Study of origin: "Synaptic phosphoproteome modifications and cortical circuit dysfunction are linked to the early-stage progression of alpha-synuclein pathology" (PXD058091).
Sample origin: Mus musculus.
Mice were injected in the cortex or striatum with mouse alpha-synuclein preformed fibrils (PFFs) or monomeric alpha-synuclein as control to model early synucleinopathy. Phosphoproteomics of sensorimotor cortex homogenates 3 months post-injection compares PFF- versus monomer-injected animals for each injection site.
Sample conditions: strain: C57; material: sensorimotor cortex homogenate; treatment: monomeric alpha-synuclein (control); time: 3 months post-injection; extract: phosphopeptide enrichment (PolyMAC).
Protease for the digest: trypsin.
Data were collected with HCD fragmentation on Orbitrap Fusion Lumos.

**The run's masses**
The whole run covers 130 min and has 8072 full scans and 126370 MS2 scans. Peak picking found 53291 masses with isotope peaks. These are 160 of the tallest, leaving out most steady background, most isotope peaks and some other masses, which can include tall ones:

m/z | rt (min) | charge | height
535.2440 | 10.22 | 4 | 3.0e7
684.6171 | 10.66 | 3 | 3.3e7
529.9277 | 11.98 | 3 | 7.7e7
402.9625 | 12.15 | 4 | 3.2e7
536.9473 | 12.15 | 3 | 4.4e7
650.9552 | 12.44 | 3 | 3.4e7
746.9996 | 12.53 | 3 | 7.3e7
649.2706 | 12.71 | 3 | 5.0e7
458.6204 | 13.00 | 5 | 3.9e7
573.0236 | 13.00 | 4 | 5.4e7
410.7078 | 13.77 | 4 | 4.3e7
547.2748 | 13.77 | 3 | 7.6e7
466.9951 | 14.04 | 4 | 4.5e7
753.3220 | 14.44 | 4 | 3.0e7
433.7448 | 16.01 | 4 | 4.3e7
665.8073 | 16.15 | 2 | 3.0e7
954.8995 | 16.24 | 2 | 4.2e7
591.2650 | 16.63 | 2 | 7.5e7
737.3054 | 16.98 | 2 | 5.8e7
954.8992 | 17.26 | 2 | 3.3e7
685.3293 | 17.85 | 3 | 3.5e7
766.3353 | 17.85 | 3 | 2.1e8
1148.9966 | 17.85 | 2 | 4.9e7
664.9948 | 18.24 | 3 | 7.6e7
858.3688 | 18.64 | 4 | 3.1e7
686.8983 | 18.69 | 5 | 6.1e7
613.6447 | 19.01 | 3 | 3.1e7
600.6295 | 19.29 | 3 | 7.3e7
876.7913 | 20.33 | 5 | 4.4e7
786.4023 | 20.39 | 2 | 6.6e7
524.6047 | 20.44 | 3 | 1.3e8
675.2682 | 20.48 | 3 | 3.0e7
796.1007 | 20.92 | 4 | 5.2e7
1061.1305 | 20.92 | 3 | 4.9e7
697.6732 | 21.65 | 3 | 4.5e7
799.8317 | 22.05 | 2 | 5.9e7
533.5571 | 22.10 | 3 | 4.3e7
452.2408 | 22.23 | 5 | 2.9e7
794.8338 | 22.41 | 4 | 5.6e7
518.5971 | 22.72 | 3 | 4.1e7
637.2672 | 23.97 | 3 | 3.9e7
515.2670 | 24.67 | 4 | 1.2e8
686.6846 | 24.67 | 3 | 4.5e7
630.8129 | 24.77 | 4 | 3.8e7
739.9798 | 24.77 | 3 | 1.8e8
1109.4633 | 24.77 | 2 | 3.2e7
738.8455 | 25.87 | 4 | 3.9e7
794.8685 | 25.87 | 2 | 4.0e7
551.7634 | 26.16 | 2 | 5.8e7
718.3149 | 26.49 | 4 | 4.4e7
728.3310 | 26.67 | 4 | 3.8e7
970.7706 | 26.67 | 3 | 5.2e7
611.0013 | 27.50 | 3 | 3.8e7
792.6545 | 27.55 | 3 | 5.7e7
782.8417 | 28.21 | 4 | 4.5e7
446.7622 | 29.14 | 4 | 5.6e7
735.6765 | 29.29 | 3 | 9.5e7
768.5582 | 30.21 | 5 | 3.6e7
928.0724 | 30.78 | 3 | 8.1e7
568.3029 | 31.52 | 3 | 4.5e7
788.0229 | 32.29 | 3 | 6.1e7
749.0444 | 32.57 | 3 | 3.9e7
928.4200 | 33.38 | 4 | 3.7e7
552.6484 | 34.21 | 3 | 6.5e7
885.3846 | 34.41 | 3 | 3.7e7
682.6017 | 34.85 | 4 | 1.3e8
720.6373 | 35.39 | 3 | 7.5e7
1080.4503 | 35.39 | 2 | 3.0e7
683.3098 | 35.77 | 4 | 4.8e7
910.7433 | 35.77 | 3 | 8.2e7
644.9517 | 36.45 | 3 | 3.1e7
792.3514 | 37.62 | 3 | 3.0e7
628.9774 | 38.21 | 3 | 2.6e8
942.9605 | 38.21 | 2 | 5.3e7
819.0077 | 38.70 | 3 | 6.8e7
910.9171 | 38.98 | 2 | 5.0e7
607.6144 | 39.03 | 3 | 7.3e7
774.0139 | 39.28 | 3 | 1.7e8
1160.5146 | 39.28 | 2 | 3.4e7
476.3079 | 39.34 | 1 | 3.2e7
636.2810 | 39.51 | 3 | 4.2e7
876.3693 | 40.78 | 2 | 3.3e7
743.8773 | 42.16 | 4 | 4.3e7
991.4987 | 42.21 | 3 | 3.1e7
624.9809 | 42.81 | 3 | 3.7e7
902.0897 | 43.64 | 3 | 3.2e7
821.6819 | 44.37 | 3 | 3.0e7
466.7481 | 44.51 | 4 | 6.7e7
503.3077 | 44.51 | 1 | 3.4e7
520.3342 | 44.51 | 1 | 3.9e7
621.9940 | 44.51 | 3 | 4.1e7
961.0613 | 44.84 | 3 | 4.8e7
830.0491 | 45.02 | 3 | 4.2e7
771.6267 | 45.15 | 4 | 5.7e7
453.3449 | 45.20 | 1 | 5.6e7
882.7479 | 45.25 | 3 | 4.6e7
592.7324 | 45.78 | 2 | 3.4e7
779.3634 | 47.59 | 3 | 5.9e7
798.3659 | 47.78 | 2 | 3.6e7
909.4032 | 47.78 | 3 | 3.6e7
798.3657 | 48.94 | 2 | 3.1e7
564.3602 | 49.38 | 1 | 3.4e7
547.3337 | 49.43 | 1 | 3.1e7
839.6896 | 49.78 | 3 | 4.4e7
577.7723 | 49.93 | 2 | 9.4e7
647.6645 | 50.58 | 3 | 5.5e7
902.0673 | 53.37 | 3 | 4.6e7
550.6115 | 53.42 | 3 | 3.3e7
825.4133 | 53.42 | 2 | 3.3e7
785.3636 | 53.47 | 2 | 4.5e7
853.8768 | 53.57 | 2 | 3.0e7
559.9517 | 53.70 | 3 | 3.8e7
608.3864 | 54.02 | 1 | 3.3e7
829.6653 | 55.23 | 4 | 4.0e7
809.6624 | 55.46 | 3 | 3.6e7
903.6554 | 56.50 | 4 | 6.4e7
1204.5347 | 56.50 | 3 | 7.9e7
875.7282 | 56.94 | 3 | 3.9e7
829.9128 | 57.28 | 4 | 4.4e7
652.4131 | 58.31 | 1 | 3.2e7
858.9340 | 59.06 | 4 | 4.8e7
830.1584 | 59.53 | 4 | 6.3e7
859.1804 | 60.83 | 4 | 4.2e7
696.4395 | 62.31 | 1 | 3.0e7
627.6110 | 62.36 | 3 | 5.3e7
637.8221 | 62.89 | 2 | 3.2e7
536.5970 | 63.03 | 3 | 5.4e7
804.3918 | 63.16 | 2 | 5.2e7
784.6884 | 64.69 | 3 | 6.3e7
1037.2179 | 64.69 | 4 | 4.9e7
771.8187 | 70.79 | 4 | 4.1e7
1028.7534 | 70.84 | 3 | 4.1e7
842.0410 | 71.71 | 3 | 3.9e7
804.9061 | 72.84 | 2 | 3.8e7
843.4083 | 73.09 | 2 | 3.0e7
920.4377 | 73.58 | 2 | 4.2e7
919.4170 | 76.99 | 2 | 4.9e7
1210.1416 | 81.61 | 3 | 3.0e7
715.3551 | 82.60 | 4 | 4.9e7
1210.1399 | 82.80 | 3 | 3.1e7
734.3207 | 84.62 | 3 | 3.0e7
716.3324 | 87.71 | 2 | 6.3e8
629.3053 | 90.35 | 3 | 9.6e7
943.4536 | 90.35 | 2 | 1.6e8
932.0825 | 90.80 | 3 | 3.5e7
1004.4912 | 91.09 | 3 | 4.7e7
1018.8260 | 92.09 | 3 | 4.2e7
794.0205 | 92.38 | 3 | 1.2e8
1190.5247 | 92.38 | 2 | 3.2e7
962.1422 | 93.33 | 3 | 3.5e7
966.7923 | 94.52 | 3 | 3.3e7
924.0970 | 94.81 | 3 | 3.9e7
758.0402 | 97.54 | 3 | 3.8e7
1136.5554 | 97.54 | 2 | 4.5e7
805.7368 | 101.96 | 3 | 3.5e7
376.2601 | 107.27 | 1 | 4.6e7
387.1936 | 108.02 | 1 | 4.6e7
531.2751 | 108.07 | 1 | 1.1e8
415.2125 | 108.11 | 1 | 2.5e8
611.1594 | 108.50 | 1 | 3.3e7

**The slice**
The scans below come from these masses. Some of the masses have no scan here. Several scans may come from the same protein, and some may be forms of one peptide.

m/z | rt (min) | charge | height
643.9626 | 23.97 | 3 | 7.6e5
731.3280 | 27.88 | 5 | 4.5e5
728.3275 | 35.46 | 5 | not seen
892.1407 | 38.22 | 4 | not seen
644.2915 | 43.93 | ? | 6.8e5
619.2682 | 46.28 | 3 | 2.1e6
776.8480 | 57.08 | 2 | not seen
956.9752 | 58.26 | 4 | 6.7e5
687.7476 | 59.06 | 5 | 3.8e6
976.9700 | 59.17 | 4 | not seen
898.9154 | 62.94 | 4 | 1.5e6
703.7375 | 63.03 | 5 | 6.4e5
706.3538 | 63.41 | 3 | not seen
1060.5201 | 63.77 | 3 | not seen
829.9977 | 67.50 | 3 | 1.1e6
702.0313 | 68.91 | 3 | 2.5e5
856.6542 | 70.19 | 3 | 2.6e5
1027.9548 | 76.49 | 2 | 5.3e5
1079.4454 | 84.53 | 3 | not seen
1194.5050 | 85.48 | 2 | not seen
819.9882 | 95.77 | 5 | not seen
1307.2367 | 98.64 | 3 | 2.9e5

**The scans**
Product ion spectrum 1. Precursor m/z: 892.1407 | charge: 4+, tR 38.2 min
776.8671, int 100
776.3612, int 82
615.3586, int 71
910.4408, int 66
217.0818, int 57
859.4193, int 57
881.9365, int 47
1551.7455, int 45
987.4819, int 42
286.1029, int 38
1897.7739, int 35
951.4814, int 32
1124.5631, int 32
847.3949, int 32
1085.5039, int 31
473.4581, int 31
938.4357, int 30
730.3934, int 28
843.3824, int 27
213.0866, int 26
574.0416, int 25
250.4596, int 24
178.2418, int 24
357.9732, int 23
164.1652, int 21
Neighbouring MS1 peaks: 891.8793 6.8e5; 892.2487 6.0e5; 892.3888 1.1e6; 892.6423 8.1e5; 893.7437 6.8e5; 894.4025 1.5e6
Best candidate: TDSFSNTASSPDATS(ph)PTGPLPSDQHQEDSGKAPR
Certainty: very low
Other contenders: TDSFSNTASS(ph)PDATSPTGPLPSDQHQEDSGKAPR (very low); TDS(ph)FSNTASSPDATSPTGPLPSDQHQEDSGKAPR (very low)
Fragments explained for the first candidate:
y14 2+ M+1 776.87
y14 2+ 776.36
y6 615.36
b2 217.08
y8 859.42
y14 1551.75
y9 987.48
b3-H2O 286.10
y10 1124.56
y27 3+ 938.44
y7 730.39
internal PD 213.09

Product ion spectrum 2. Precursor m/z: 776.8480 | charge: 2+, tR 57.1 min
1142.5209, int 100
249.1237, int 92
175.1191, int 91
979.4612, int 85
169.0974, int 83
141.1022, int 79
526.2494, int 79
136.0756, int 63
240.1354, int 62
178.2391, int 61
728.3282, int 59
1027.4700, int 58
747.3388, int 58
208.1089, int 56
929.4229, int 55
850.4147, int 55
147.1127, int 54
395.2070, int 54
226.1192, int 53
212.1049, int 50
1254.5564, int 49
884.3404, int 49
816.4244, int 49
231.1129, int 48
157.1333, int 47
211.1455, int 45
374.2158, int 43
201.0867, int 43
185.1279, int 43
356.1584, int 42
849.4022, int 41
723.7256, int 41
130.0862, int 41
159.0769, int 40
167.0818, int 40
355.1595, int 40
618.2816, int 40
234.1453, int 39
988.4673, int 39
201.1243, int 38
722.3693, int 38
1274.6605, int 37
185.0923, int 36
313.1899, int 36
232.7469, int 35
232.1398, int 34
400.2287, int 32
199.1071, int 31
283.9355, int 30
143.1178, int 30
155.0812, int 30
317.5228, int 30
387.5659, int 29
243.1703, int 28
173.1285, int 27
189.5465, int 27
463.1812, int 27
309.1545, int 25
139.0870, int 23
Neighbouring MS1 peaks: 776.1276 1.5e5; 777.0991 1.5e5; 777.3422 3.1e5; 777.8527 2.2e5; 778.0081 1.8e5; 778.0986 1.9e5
Best candidate: ALQYEQT(ph)LMYGR
Certainty: high
Peaks accounted for:
y9-H3PO4 1142.52
y1 175.12
y8-H3PO4 979.46
y4 526.25
immonium Y 136.08
b8 1027.47
y7-H3PO4 850.41
y3 395.21
a2 157.13
b2 185.13
y6-H3PO4 722.37
b3 313.19
y2 232.14

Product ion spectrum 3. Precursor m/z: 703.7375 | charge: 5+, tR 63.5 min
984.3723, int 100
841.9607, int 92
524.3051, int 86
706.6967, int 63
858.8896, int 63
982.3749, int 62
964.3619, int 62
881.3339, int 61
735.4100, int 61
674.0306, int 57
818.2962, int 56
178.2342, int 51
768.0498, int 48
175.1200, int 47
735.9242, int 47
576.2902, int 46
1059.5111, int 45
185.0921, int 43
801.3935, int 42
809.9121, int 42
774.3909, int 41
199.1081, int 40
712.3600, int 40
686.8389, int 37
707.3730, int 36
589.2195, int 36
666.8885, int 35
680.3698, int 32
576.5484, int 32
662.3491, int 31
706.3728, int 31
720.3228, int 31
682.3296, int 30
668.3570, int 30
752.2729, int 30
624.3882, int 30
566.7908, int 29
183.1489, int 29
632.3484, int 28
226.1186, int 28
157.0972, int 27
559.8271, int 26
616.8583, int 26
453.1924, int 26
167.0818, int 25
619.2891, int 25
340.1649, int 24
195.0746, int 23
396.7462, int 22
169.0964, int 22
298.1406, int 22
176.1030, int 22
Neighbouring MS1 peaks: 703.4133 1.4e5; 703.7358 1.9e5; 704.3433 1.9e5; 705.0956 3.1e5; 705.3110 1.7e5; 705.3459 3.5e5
Best candidate: TPS(ph)PPEEPS(ph)PLPSPTASPN(deam)HTLAPASPAPVRPR with an M+1 precursor
Certainty: very low
Other contenders: TPS(ph)PPEEPSPLPSPTAS(ph)PNHTLAPASPAPVRPR with an M+2 precursor (very low); TPS(ph)PPEEPSPLPS(ph)PTASPNHTLAPASPAPVRPR with an M+2 precursor (very low); TPS(ph)PPEEPS(ph)PLPSPTASPNHTLAPASPAPVRPR with an M+2 precursor (very low)
Fragments explained for the first candidate:
b9-H3PO4 984.37
y10 2+ 524.31
y14 2+ 735.41
b7 818.30
y1 175.12
b2 199.11
y13 2+ 666.89
b7-H3PO4 720.32
y5 624.39
y11 2+ 559.83
y7 2+ 396.75

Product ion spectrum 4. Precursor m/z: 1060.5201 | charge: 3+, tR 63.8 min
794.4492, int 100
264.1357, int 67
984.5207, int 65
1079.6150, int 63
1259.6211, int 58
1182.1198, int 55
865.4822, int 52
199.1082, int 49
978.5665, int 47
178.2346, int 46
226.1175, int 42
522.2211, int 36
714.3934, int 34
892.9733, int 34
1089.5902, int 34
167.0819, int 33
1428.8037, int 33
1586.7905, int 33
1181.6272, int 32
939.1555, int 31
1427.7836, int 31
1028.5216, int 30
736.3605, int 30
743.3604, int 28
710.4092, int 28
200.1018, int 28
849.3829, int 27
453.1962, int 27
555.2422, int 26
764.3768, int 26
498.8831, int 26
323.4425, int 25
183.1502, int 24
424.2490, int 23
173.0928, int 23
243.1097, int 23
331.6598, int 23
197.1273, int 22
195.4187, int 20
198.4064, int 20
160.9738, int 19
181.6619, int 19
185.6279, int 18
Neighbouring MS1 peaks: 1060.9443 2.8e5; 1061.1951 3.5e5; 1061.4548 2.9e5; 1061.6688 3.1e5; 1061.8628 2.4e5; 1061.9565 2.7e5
Best candidate: TPS(ph)PPEEPSPLPSPTASPNHTLAPASPAPVR
Certainty: medium
Other contenders: TPSPPEEPS(ph)PLPSPTASPNHTLAPASPAPVR (very low); T(ph)PSPPEEPSPLPSPTASPNHTLAPASPAPVR (very low)
Fragments explained for the first candidate:
y8 794.45
y20 2+ 984.52
y11 1079.62
y24 2+ M+1 1182.12
y9 865.48
b2 199.11
y10 978.57
y14 2+ 714.39
y22 2+ 1089.59
y24 2+ 1181.63
y14 1427.78
internal PPEE 453.20
y9-H2O 2+ 424.25

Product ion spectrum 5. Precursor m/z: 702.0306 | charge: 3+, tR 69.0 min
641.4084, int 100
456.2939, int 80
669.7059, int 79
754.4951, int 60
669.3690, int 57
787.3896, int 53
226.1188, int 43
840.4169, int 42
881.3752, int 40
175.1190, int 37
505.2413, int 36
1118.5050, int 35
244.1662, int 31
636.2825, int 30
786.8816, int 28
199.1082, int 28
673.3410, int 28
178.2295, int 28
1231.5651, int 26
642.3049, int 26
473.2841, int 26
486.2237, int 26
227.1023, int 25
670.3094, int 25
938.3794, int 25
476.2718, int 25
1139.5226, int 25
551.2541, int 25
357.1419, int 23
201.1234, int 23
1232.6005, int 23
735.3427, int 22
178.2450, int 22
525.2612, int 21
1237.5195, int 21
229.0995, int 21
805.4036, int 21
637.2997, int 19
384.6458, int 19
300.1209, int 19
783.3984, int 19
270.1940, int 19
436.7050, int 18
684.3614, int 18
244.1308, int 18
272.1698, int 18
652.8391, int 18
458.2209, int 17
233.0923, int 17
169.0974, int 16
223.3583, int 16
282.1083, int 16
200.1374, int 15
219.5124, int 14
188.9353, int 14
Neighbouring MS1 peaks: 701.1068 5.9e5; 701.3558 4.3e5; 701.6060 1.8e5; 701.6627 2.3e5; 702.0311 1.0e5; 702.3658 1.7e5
Best candidate: RLS(ph)C(cam)NGLGPSDLLGKPLAR
Certainty: high
Peaks accounted for:
y6 641.41
y4 456.29
p-H3PO4 3+ M+1 669.71
y7 754.50
p-H3PO4 3+ 669.37
b8-H3PO4 840.42
b7 881.38
y1 175.12
b6-H3PO4 670.31
b8 938.38
b11-H3PO4 1139.52
internal GPSD 357.14
b11 1237.52
b6 2+ 384.65
internal PSD 300.12
b7-H3PO4 783.40
b2 270.19
internal PSD-H2O 282.11

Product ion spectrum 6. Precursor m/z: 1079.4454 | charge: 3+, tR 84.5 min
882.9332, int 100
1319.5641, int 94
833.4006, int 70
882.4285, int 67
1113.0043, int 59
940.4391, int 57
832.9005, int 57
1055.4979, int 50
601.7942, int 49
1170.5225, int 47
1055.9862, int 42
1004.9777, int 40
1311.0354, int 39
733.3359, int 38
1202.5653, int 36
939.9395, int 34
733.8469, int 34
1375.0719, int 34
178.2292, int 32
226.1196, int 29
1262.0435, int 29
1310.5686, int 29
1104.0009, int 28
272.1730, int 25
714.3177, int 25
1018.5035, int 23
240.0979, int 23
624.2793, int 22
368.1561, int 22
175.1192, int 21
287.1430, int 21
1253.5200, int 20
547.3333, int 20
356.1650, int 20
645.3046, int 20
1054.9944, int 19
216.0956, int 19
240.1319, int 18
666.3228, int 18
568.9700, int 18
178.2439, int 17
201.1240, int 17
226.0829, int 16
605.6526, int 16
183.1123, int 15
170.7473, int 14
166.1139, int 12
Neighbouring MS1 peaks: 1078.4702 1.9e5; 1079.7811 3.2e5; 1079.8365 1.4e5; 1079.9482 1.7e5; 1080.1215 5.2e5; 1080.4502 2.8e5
Best candidate: (ac)-MLS(ph)QDSNDDTEDVSLFDAEEETTNRPR
Certainty: low
Other contenders: (ac)-MLSQDS(ph)NDDTEDVSLFDAEEETTNRPR (very low)
Fragments explained for the first candidate:
y15 2+ M+1 882.93
y23-NH3 2+ 1319.56
y14 2+ M+1 833.40
y15 2+ 882.43
y16 2+ M+1 940.44
y14 2+ 832.90
y10 2+ 601.79
y10 1202.57
y16 2+ 939.94
y22-NH3 2+ 1262.04
y19-NH3 2+ 1104.00
y2 272.17
y1 175.12
b2 287.14
b3-H3PO4 356.17
y18 2+ 1054.99

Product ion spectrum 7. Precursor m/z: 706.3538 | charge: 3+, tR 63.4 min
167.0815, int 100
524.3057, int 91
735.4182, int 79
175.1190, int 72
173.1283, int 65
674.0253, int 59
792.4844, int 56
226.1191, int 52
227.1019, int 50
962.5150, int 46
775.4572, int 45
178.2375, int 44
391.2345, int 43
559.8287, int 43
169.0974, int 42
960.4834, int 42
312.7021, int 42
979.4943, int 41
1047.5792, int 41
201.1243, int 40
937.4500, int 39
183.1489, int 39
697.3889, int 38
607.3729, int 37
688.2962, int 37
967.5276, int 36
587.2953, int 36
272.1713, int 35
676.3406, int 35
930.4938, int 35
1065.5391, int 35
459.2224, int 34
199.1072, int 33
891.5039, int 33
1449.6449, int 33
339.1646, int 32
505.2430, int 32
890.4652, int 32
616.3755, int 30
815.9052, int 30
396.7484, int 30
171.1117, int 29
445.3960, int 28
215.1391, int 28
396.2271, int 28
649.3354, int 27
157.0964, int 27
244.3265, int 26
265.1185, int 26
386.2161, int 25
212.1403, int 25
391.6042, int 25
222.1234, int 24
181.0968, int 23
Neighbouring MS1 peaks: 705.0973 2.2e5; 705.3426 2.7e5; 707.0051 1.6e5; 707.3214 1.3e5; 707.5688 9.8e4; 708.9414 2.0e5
Best candidate: PTAS(ph)PNHTLAPASPAPVRPR
Certainty: fairly high
Peaks accounted for:
y10 2+ 524.31
y14 2+ 735.42
y1 175.12
y7 792.48
y7-NH3 775.46
y11 2+ 559.83
y5 2+ 312.70
y5-NH3 607.37
y2 272.17
b2 199.11
b4-H3PO4 339.16
y12 2+ 616.38
y7 2+ 396.75
a2 171.11
b2-H2O 181.10

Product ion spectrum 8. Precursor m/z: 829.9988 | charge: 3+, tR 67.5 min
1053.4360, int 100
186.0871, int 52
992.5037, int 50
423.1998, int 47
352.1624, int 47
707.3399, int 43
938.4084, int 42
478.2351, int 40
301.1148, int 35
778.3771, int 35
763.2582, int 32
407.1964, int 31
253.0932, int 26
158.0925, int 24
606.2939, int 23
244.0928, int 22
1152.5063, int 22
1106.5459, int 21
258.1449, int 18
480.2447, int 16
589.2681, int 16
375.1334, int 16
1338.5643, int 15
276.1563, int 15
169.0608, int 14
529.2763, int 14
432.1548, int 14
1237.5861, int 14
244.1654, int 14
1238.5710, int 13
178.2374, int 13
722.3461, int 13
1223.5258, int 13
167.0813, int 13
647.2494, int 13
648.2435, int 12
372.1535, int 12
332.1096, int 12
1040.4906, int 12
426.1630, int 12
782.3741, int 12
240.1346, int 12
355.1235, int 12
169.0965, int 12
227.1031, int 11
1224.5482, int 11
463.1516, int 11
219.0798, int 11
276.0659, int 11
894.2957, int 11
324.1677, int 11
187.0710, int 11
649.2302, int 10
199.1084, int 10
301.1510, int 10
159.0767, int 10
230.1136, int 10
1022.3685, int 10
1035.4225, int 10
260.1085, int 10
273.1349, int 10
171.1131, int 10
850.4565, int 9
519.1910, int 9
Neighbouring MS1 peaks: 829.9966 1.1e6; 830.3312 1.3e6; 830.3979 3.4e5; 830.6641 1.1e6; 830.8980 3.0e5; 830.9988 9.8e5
Best candidate: NADMSEDMQQDAVDC(cam)ATQAMEK
Certainty: high
Peaks accounted for:
y9 1053.44
b2 186.09
y6 707.34
y8 938.41
y4 478.24
b3 301.11
y7 778.38
b7 763.26
y3 407.20
a2 158.09
y5 606.29
internal QD 244.09
y10 1152.51
y2-H2O 258.14
y5-NH3 589.27
internal DMQ 375.13
y12 1338.56
y2 276.16
b2-NH3 169.06
b4 432.15
internal QQD 372.15
internal SED 332.11
internal DMSE 463.15
internal MS 219.08
internal DC(cam) 276.07
b8 894.30
internal AD 187.07
internal ATQ 301.15
internal AD-CO 159.08
internal TQ 230.11
b9 1022.37
y9-H2O 1035.42
internal MQ 260.11
internal AV 171.11
b5 519.19

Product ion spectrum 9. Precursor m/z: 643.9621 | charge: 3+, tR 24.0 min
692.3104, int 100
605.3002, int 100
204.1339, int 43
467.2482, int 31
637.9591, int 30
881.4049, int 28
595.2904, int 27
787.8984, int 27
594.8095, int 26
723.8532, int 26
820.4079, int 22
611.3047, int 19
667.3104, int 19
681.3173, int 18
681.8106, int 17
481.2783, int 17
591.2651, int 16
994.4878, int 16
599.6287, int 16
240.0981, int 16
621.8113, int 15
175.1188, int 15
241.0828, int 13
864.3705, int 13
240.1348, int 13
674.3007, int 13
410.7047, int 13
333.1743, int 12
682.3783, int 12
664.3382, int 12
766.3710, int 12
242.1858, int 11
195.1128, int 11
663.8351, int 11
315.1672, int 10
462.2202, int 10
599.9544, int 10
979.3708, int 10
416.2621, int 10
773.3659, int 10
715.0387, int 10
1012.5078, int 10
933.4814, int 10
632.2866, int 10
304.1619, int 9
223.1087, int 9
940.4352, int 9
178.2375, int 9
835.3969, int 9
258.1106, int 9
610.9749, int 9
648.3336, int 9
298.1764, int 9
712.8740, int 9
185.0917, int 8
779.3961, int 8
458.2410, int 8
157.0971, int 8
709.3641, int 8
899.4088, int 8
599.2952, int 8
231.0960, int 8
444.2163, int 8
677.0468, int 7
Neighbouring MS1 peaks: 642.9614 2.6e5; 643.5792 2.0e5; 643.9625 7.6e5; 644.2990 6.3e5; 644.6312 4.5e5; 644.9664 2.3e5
Best candidate: EQKLS(ph)TDDLKTEEEGK
Certainty: medium
Other contenders: EQKLST(ph)DDLKTEEEGK (very low)
Fragments explained for the first candidate:
y6 692.31
y2 204.13
y8 2+ 467.25
p-H2O 3+ 637.96
y14-H3PO4 2+ 787.90
y13-H3PO4 2+ 723.85
y7 820.41
p-H3PO4 3+ 611.30
y12-H3PO4 2+ 667.31
b4-H2O 481.28
y5 591.27
b2-H2O 240.10
b2-NH3 241.08
y6-H2O 674.30
y7 2+ 410.70
y3 333.17
internal KL 242.19
y3-H2O 315.17
y4 462.22
b8-H2O 979.37
b9-H3PO4 1012.51
y8 933.48
b2 258.11
b3-NH3 2+ 185.09
y8-H2O 2+ 458.24
b8-H3PO4 899.41
internal TE 231.10
y4-H2O 444.22

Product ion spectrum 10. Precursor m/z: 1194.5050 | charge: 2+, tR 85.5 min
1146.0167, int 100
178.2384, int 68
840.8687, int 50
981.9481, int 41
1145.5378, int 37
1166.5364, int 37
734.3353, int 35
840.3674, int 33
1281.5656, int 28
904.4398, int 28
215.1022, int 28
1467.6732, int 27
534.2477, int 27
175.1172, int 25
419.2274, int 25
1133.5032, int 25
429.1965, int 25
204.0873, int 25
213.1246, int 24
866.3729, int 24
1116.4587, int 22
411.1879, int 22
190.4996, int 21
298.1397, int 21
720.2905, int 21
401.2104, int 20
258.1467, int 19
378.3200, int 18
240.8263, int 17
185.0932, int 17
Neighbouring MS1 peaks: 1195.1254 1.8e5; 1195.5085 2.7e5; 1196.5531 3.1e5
Best candidate: (ac)-AVDTLS(ph)PDWDFDRVDDGSQK
Certainty: high
Peaks accounted for:
y14 2+ M+1 840.87
y17-H3PO4 2+ 981.95
p-H3PO4 2+ 1145.54
y10 1166.54
y12 2+ 734.34
y14 2+ 840.37
y11 1281.57
y8 904.44
internal VD 215.10
y12 1467.67
y5 534.25
y4 419.23
b4 429.20
b2 213.12
b4-H2O 411.19
y4-H2O 401.21
y2-NH3 258.15

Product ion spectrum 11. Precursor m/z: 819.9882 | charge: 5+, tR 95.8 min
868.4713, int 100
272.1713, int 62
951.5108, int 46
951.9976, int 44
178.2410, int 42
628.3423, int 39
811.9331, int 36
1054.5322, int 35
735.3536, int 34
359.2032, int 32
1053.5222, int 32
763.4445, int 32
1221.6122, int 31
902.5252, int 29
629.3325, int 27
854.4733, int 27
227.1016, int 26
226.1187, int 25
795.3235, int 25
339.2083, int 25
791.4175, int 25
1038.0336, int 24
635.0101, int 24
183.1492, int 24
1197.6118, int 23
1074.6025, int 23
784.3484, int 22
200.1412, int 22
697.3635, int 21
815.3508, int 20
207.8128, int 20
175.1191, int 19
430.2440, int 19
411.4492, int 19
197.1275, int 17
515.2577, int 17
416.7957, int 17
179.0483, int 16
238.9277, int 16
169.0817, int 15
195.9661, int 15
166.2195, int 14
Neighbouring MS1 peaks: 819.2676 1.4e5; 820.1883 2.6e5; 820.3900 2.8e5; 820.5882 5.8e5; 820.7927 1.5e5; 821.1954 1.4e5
Best candidate: RLS(ph)LQLPILHHAYLPSIGGVDASC(cam)VS(ph)PC(cam)VS(ph)PTASPR
Certainty: low
Other contenders: RLS(ph)LQLPILHHAYLPS(ph)IGGVDASC(cam)VSPC(cam)VS(ph)PTASPR (very low); RLS(ph)LQLPILHHAYLPSIGGVDAS(ph)C(cam)VSPC(cam)VS(ph)PTASPR (very low)
Fragments explained for the first candidate:
b14 2+ 868.47
y2 272.17
b16-H2O 2+ 951.51
b16-NH3 2+ 952.00
y6 628.34
b13 2+ 811.93
y10-H3PO4 M+1 1054.53
y3 359.20
y10-H3PO4 1053.52
b6 791.42
y7-H3PO4 697.36
y1 175.12
y4 430.24

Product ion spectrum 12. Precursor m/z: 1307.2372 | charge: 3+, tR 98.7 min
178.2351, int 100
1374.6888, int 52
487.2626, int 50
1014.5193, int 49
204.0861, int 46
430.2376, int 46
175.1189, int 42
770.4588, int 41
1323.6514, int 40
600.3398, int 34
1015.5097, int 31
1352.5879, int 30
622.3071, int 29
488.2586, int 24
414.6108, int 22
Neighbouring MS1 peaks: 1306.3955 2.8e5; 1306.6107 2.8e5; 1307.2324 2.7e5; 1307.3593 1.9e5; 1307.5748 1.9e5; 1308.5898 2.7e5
Best candidate: QGSVEPESDC(cam)SQTVS(ph)PDTLC(cam)SSLC(cam)SLEDGLLGSPAR with an M+1 precursor
Certainty: very low
Other contenders: QGSVEPESDC(cam)SQTVSPDTLC(cam)S(ph)SLC(cam)SLEDGLLGSPAR with an M+1 precursor (very low); QGSVEPESDC(cam)SQTVSPDTLC(cam)SS(ph)LC(cam)SLEDGLLGSPAR with an M+1 precursor (very low)
Fragments explained for the first candidate:
y13 1374.69
y5 487.26
y10 1014.52
y4 430.24
y1 175.12
y8 770.46
y6 600.34

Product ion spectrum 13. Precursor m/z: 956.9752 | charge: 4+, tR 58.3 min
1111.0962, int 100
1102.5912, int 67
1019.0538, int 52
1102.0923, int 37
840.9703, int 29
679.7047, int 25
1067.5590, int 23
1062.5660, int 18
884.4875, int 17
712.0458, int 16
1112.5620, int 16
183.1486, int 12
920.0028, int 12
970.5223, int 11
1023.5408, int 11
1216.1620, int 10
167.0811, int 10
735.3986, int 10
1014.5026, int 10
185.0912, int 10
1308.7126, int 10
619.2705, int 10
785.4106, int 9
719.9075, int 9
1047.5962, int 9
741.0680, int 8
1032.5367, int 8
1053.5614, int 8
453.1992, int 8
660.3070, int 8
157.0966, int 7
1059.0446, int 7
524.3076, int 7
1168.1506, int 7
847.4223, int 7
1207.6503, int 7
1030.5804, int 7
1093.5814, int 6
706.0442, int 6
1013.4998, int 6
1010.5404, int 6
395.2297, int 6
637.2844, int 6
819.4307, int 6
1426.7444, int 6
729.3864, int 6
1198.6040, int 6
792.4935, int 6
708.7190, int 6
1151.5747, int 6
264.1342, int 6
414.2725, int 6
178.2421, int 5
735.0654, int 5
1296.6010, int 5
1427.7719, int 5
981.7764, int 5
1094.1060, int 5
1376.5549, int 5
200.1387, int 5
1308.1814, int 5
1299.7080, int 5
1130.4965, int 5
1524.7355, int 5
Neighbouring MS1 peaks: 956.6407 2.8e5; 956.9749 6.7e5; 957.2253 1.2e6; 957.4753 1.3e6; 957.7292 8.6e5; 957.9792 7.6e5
Best candidate: IAKTPS(ph)PPEEPS(ph)PLPSPTASPNHTLAPASPAPVRPR
Certainty: medium
Other contenders: IAKT(ph)PSPPEEPS(ph)PLPSPTASPNHTLAPASPAPVRPR (very low)
Fragments explained for the first candidate:
y22 2+ 1111.10
y22-NH3 2+ 1102.59
y20 2+ 1019.05
y22-H2O 2+ 1102.09
y16 2+ 840.97
y20 3+ 679.70
y21 2+ 1062.57
y17 2+ 884.49
y18 2+ 920.00
y19 2+ 970.52
y24 2+ 1216.16
internal PS-H2O 167.08
internal PS 185.09
y10 1047.60
y22 3+ 741.07
b10-H3PO4 1032.54
y21-H2O 2+ 1053.56
internal PPEE 453.20
b6-H2O 660.31
internal PS-CO 157.10
y10 2+ 524.31
y24-NH3 2+ 1207.65
y10-NH3 1030.58
y20-NH3 2+ 1010.54
internal PLPS 395.23
y7 792.49
y21 3+ 708.72
b4 414.27
b12-H3PO4 1296.60
b12-H2O 1376.55
internal AK 200.14
b10 1130.50

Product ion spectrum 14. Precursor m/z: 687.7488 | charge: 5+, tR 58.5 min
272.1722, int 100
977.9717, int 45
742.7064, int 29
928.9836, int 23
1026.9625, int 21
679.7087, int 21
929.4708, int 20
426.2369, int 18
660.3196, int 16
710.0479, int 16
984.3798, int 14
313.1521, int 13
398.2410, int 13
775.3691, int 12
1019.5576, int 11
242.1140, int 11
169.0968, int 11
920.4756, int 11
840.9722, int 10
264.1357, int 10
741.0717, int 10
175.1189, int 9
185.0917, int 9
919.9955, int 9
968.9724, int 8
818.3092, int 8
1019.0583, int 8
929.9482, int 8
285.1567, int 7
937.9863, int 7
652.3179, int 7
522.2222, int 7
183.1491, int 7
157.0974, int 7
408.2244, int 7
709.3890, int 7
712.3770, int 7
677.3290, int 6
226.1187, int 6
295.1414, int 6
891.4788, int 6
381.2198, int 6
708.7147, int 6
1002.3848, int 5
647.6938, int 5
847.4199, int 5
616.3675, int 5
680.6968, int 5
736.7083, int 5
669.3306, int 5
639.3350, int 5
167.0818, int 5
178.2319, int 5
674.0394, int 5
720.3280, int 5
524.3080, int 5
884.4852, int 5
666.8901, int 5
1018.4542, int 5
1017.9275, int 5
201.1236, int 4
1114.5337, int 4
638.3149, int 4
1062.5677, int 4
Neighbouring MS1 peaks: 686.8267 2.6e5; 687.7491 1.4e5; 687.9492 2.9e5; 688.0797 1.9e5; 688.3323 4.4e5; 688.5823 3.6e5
Best candidate: TPS(ph)PPEEPSPLPSPTASPNHTLAPASPAPVRPR with an M+2 precursor
Certainty: low
Other contenders: T(ph)PSPPEEPSPLPSPTASPNHTLAPASPAPVRPR with an M+2 precursor (very low); TPSPPEEPS(ph)PLPSPTASPNHTLAPASPAPVRPR with an M+2 precursor (very low)
Fragments explained for the first candidate:
y2 272.17
y20 3+ 679.71
b9-H2O 984.38
y20 2+ M+1 1019.56
y16 2+ 840.97
y22 3+ 741.07
y1 175.12
y18 2+ 920.00
b7 818.31
y20 2+ 1019.06
y21 3+ 708.71
b9 1002.38
y12 2+ 616.37
b7-H3PO4 720.33
y10 2+ 524.31
y17 2+ 884.49
y13 2+ 666.89
b11-H3PO4 1114.53
y21 2+ 1062.57

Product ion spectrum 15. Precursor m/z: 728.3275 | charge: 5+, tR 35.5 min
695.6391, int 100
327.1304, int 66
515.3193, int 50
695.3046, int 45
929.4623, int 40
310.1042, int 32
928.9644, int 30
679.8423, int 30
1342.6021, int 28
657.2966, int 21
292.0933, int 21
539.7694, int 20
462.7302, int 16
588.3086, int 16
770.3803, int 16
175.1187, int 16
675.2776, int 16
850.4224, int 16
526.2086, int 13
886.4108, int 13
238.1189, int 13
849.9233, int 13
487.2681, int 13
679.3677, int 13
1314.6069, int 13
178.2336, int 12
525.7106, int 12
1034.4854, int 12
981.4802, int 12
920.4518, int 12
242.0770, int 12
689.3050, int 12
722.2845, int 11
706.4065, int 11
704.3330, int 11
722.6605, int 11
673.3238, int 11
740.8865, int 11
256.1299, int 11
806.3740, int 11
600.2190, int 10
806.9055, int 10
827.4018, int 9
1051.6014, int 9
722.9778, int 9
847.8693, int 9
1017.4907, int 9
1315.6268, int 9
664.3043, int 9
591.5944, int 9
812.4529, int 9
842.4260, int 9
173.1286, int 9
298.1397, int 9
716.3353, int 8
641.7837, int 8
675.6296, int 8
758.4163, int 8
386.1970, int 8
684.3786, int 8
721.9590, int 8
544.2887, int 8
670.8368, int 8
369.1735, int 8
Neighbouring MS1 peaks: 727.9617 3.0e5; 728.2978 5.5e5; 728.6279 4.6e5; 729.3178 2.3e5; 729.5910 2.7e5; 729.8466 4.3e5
Best candidate: RDSDMAS(ph)HIQQPGGHGNPGPAPSPSPGPGPGPGASER with an M+1 precursor
Certainty: very low
Other contenders: RDS(ph)DMASHIQQPGGHGNPGPAPSPSPGPGPGPGASER with an M+1 precursor (very low)
Fragments explained for the first candidate:
y12 2+ 539.77
y10 2+ 462.73
y8 770.38
y1 175.12
b11 2+ 675.28
y11 981.48
y7 673.32
y9 827.40

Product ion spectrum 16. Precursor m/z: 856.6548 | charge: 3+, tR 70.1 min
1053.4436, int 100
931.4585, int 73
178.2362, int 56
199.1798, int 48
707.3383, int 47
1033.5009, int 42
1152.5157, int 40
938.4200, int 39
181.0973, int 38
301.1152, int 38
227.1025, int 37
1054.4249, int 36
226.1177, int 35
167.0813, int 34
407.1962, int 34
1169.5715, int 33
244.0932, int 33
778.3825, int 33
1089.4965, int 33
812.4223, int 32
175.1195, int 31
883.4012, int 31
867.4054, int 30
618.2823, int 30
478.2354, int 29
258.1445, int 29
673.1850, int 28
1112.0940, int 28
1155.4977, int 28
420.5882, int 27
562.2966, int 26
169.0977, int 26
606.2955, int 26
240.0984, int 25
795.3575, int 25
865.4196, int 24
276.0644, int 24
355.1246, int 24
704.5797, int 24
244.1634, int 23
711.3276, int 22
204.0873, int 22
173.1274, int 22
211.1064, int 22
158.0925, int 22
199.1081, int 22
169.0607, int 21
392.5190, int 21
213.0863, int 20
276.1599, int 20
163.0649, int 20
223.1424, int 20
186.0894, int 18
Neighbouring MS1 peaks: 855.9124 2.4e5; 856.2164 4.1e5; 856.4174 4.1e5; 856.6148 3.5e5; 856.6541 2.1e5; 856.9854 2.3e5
Against scan 8, the neutral mass is about 79.97 Da heavier. The peaks in common include scan 8's y3, y4, y5, y6, y7, y8, y9 and y10.
Best candidate: NADMS(ph)EDMQQDAVDC(cam)ATQAMEK
Certainty: high
Peaks accounted for:
y9 1053.44
y6 707.34
y10 1152.52
y8 938.42
b3 301.12
y3 407.20
y7 778.38
y4 478.24
y2-H2O 258.14
y5 606.30
a2 158.09
b2-NH3 169.06
y2 276.16
b2 186.09

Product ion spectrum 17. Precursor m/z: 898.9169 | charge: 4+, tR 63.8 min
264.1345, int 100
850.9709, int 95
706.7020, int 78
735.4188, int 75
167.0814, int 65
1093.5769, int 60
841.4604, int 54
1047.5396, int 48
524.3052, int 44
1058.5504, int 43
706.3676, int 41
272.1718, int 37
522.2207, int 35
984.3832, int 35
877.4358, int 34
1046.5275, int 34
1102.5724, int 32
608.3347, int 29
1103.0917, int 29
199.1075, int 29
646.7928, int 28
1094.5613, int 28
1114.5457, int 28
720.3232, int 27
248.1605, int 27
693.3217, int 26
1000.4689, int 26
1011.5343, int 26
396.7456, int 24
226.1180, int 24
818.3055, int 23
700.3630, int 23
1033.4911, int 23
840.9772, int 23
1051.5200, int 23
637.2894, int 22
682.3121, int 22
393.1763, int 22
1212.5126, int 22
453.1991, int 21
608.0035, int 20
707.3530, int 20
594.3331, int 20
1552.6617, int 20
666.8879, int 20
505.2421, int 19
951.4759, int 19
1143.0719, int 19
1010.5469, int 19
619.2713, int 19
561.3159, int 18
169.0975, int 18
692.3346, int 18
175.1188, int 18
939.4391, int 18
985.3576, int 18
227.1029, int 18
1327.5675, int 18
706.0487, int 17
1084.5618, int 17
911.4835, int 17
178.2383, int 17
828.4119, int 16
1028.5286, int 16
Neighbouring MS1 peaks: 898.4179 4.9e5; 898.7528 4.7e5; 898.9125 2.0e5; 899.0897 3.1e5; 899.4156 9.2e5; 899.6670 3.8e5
Best candidate: TPS(ph)PPEEPSPLPS(ph)PTAS(ph)PNHTLAPASPAPVRPR
Certainty: low
Other contenders: TPS(ph)PPEEPS(ph)PLPS(ph)PTASPNHTLAPASPAPVRPR (very low); TPS(ph)PPEEPS(ph)PLPSPTAS(ph)PNHTLAPASPAPVRPR (very low); TPS(ph)PPEEPSPLPS(ph)PT(ph)ASPNHTLAPASPAPVRPR (very low)
Fragments explained for the first candidate:
y20 3+ M+1 706.70
y14 2+ 735.42
y10 2+ 524.31
y20 3+ 706.37
y2 272.17
b2 199.11
b11-H3PO4 1114.55
b7-H3PO4 720.32
y7 2+ 396.75
b7 818.31
y16 2+ 840.98
b11 1212.51
internal PPEE 453.20
y13 2+ 666.89
y18-NH3 2+ 951.48
y1 175.12

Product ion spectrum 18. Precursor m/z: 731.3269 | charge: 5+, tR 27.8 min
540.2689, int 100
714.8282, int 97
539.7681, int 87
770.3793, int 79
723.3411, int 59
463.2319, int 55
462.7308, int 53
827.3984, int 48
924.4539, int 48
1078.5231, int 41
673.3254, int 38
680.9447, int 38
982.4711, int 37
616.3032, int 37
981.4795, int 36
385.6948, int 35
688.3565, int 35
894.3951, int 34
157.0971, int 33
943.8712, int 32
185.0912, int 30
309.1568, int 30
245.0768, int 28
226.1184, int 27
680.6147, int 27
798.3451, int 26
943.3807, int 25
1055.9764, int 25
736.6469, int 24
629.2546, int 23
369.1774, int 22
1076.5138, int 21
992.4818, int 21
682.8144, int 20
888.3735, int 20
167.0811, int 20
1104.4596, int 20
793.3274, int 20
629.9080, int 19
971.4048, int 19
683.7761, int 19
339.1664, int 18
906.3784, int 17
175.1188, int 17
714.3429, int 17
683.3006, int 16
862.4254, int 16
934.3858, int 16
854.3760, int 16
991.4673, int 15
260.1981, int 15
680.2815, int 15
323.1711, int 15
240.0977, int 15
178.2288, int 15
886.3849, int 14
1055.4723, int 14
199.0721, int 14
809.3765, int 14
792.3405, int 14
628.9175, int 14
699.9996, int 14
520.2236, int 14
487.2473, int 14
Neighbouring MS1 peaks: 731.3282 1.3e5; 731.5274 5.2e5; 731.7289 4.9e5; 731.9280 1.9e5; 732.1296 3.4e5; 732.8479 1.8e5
Best candidate: RDSDM(ox)AS(ph)HIQQPGGHGNPGPAPSPSPGPGPGPGASER
Certainty: low
Other contenders: RDS(ph)DM(ox)ASHIQQPGGHGNPGPAPSPSPGPGPGPGASER (very low)
Fragments explained for the first candidate:
y12 2+ M+1 540.27
y12 2+ 539.77
y8 770.38
internal PGPGPG 463.23
y10 2+ 462.73
y9 827.40
y10 924.45
y12 1078.52
y7 673.33
b19 3+ M+2 680.94
y6 616.30
y11 981.48
y8 2+ 385.69
internal PGPG 309.16
internal GPA 226.12
b19 3+ M+1 680.61
b17 3+ M+1 629.25
internal PSPS 369.18
b12-H3PO4 2+ 682.81
internal PSPG 339.17
y1 175.12
b19 3+ 680.28
internal PGPA 323.17
y9-H2O 809.38
b17 3+ 628.92
internal PGGHGN 520.22

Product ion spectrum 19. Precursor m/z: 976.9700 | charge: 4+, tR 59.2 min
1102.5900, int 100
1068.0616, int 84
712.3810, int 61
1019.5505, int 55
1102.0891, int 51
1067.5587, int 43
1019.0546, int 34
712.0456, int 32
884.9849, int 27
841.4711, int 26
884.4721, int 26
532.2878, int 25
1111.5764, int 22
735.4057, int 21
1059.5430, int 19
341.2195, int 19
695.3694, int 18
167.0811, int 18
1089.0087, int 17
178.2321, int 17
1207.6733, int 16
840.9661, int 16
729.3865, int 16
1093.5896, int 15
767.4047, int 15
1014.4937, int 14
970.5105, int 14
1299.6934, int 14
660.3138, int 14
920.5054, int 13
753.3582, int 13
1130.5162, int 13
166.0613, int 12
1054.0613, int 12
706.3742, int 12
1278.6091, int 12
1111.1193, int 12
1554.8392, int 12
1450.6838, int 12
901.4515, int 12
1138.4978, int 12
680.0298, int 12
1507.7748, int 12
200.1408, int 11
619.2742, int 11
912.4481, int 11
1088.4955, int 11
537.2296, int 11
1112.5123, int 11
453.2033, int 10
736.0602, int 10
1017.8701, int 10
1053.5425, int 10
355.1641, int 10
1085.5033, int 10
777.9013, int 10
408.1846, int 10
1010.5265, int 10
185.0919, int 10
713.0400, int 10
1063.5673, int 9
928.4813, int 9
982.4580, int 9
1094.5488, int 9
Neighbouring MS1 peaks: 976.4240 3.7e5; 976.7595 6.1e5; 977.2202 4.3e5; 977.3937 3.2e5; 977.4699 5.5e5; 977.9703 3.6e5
Best candidate: IAKT(ph)PS(ph)PPEEPSPLPS(ph)PTASPNHTLAPASPAPVRPR
Certainty: very low
Other contenders: IAKT(ph)PSPPEEPS(ph)PLPS(ph)PTASPNHTLAPASPAPVRPR (very low); IAKTPS(ph)PPEEPS(ph)PLPS(ph)PTASPNHTLAPASPAPVRPR (very low)
Fragments explained for the first candidate:
y22-H3PO4 2+ M+1 1102.59
y20 2+ M+1 1019.55
y22-H3PO4 2+ 1102.09
y20 2+ 1019.05
y16 2+ M+1 841.47
y17 2+ 884.47
y16 2+ 840.97
y19 2+ 970.51
b6-H3PO4 660.31
b10-H3PO4 1112.51
y20-NH3 2+ 1010.53

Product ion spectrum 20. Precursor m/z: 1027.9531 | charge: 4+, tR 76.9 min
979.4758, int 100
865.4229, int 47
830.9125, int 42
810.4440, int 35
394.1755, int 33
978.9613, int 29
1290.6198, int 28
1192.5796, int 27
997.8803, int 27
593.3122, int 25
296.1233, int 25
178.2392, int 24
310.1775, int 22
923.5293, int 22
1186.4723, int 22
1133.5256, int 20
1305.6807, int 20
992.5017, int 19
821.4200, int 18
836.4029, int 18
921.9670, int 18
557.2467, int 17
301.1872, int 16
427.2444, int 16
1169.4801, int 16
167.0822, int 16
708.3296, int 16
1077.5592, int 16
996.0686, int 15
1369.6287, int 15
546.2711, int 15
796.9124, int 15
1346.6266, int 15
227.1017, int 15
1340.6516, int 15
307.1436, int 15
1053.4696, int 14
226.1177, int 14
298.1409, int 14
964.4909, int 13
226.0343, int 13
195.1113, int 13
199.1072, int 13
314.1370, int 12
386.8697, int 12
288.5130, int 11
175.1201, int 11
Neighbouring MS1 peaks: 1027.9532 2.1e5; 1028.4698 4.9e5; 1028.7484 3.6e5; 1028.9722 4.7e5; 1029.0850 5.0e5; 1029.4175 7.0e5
Best candidate: IRQPSIDLTDDDQTSSVPHSAISDIMSS(ph)DQETYSC(cam)K with an M+2 precursor
Certainty: very low
Other contenders: IRQPSIDLTDDDQTSSVPHSAISDIMS(ph)SDQETYSC(cam)K with an M+2 precursor (very low); IRQPSIDLTDDDQTSSVPHSAISDIMSSDQET(ph)YSC(cam)K with an M+2 precursor (very low)
Fragments explained for the first candidate:
b7 810.44
y3 394.18
b8 923.53
y10-H3PO4 1186.47
y2 307.14

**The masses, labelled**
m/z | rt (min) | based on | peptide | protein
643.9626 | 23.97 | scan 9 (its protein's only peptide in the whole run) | EQKLS(ph)TDDLKTEEEGK (site uncertain) | Scn2b (rests on one peptide)
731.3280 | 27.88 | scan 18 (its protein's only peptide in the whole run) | RDSDM(ox)AS(ph)HIQQPGGHGNPGPAPSPSPGPGPGPGASER (site uncertain) | Slc7a10 (rests on one peptide)
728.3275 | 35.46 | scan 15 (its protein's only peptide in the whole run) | RDSDMAS(ph)HIQQPGGHGNPGPAPSPSPGPGPGPGASER with an M+1 precursor (only a guess) | Slc7a10, if the peptide is right (rests on one peptide)
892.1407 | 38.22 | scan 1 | TDSFSNTASSPDATS(ph)PTGPLPSDQHQEDSGKAPR (only a guess) | Arhgap25, if the peptide is right
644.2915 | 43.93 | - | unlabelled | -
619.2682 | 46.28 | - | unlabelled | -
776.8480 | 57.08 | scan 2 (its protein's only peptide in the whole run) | ALQYEQT(ph)LMYGR | Clcn2 (rests on one peptide)
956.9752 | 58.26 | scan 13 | IAKTPS(ph)PPEEPS(ph)PLPSPTASPNHTLAPASPAPVRPR (site uncertain) | Amph
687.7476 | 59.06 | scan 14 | TPS(ph)PPEEPSPLPSPTASPNHTLAPASPAPVRPR with an M+2 precursor (site uncertain) | Amph
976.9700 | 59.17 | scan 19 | IAKT(ph)PS(ph)PPEEPSPLPS(ph)PTASPNHTLAPASPAPVRPR (only a guess) | Amph, if the peptide is right
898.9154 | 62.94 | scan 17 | TPS(ph)PPEEPSPLPS(ph)PTAS(ph)PNHTLAPASPAPVRPR (only a guess) | Amph, if the peptide is right
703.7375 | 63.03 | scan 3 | TPS(ph)PPEEPS(ph)PLPSPTASPN(deam)HTLAPASPAPVRPR with an M+1 precursor (only a guess) | Amph, if the peptide is right
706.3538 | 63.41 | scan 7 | PTAS(ph)PNHTLAPASPAPVRPR | Amph
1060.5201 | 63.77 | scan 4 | TPS(ph)PPEEPSPLPSPTASPNHTLAPASPAPVR (site uncertain) | Amph
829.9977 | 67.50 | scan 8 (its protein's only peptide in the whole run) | NADMSEDMQQDAVDC(cam)ATQAMEK | Dynll2 (rests on one peptide)
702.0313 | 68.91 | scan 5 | RLS(ph)C(cam)NGLGPSDLLGKPLAR | Pde2a
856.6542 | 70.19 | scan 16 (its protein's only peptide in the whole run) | NADMS(ph)EDMQQDAVDC(cam)ATQAMEK | Dynll2 (rests on one peptide)
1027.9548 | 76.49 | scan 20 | IRQPSIDLTDDDQTSSVPHSAISDIMSS(ph)DQETYSC(cam)K with an M+2 precursor (only a guess) | Cep170, if the peptide is right
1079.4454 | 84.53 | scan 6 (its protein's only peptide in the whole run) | (ac)-MLS(ph)QDSNDDTEDVSLFDAEEETTNRPR (site uncertain) | Tvp23b (rests on one peptide)
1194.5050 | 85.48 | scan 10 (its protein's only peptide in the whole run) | (ac)-AVDTLS(ph)PDWDFDRVDDGSQK | Washc4 (rests on one peptide)
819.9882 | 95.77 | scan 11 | RLS(ph)LQLPILHHAYLPSIGGVDASC(cam)VS(ph)PC(cam)VS(ph)PTASPR (site uncertain) | Gabbr2
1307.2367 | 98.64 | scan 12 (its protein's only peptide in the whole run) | QGSVEPESDC(cam)SQTVS(ph)PDTLC(cam)SSLC(cam)SLEDGLLGSPAR with an M+1 precursor (only a guess) | Fam131a, if the peptide is right (rests on one peptide)

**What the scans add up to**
- Scans 4, 7, 13 and 14: 4 peptides of Amphiphysin (Amph, Q7TQF7). These scans cover residues 257-292 of its 686 residues. Scans 3, 17 and 19 may belong here too.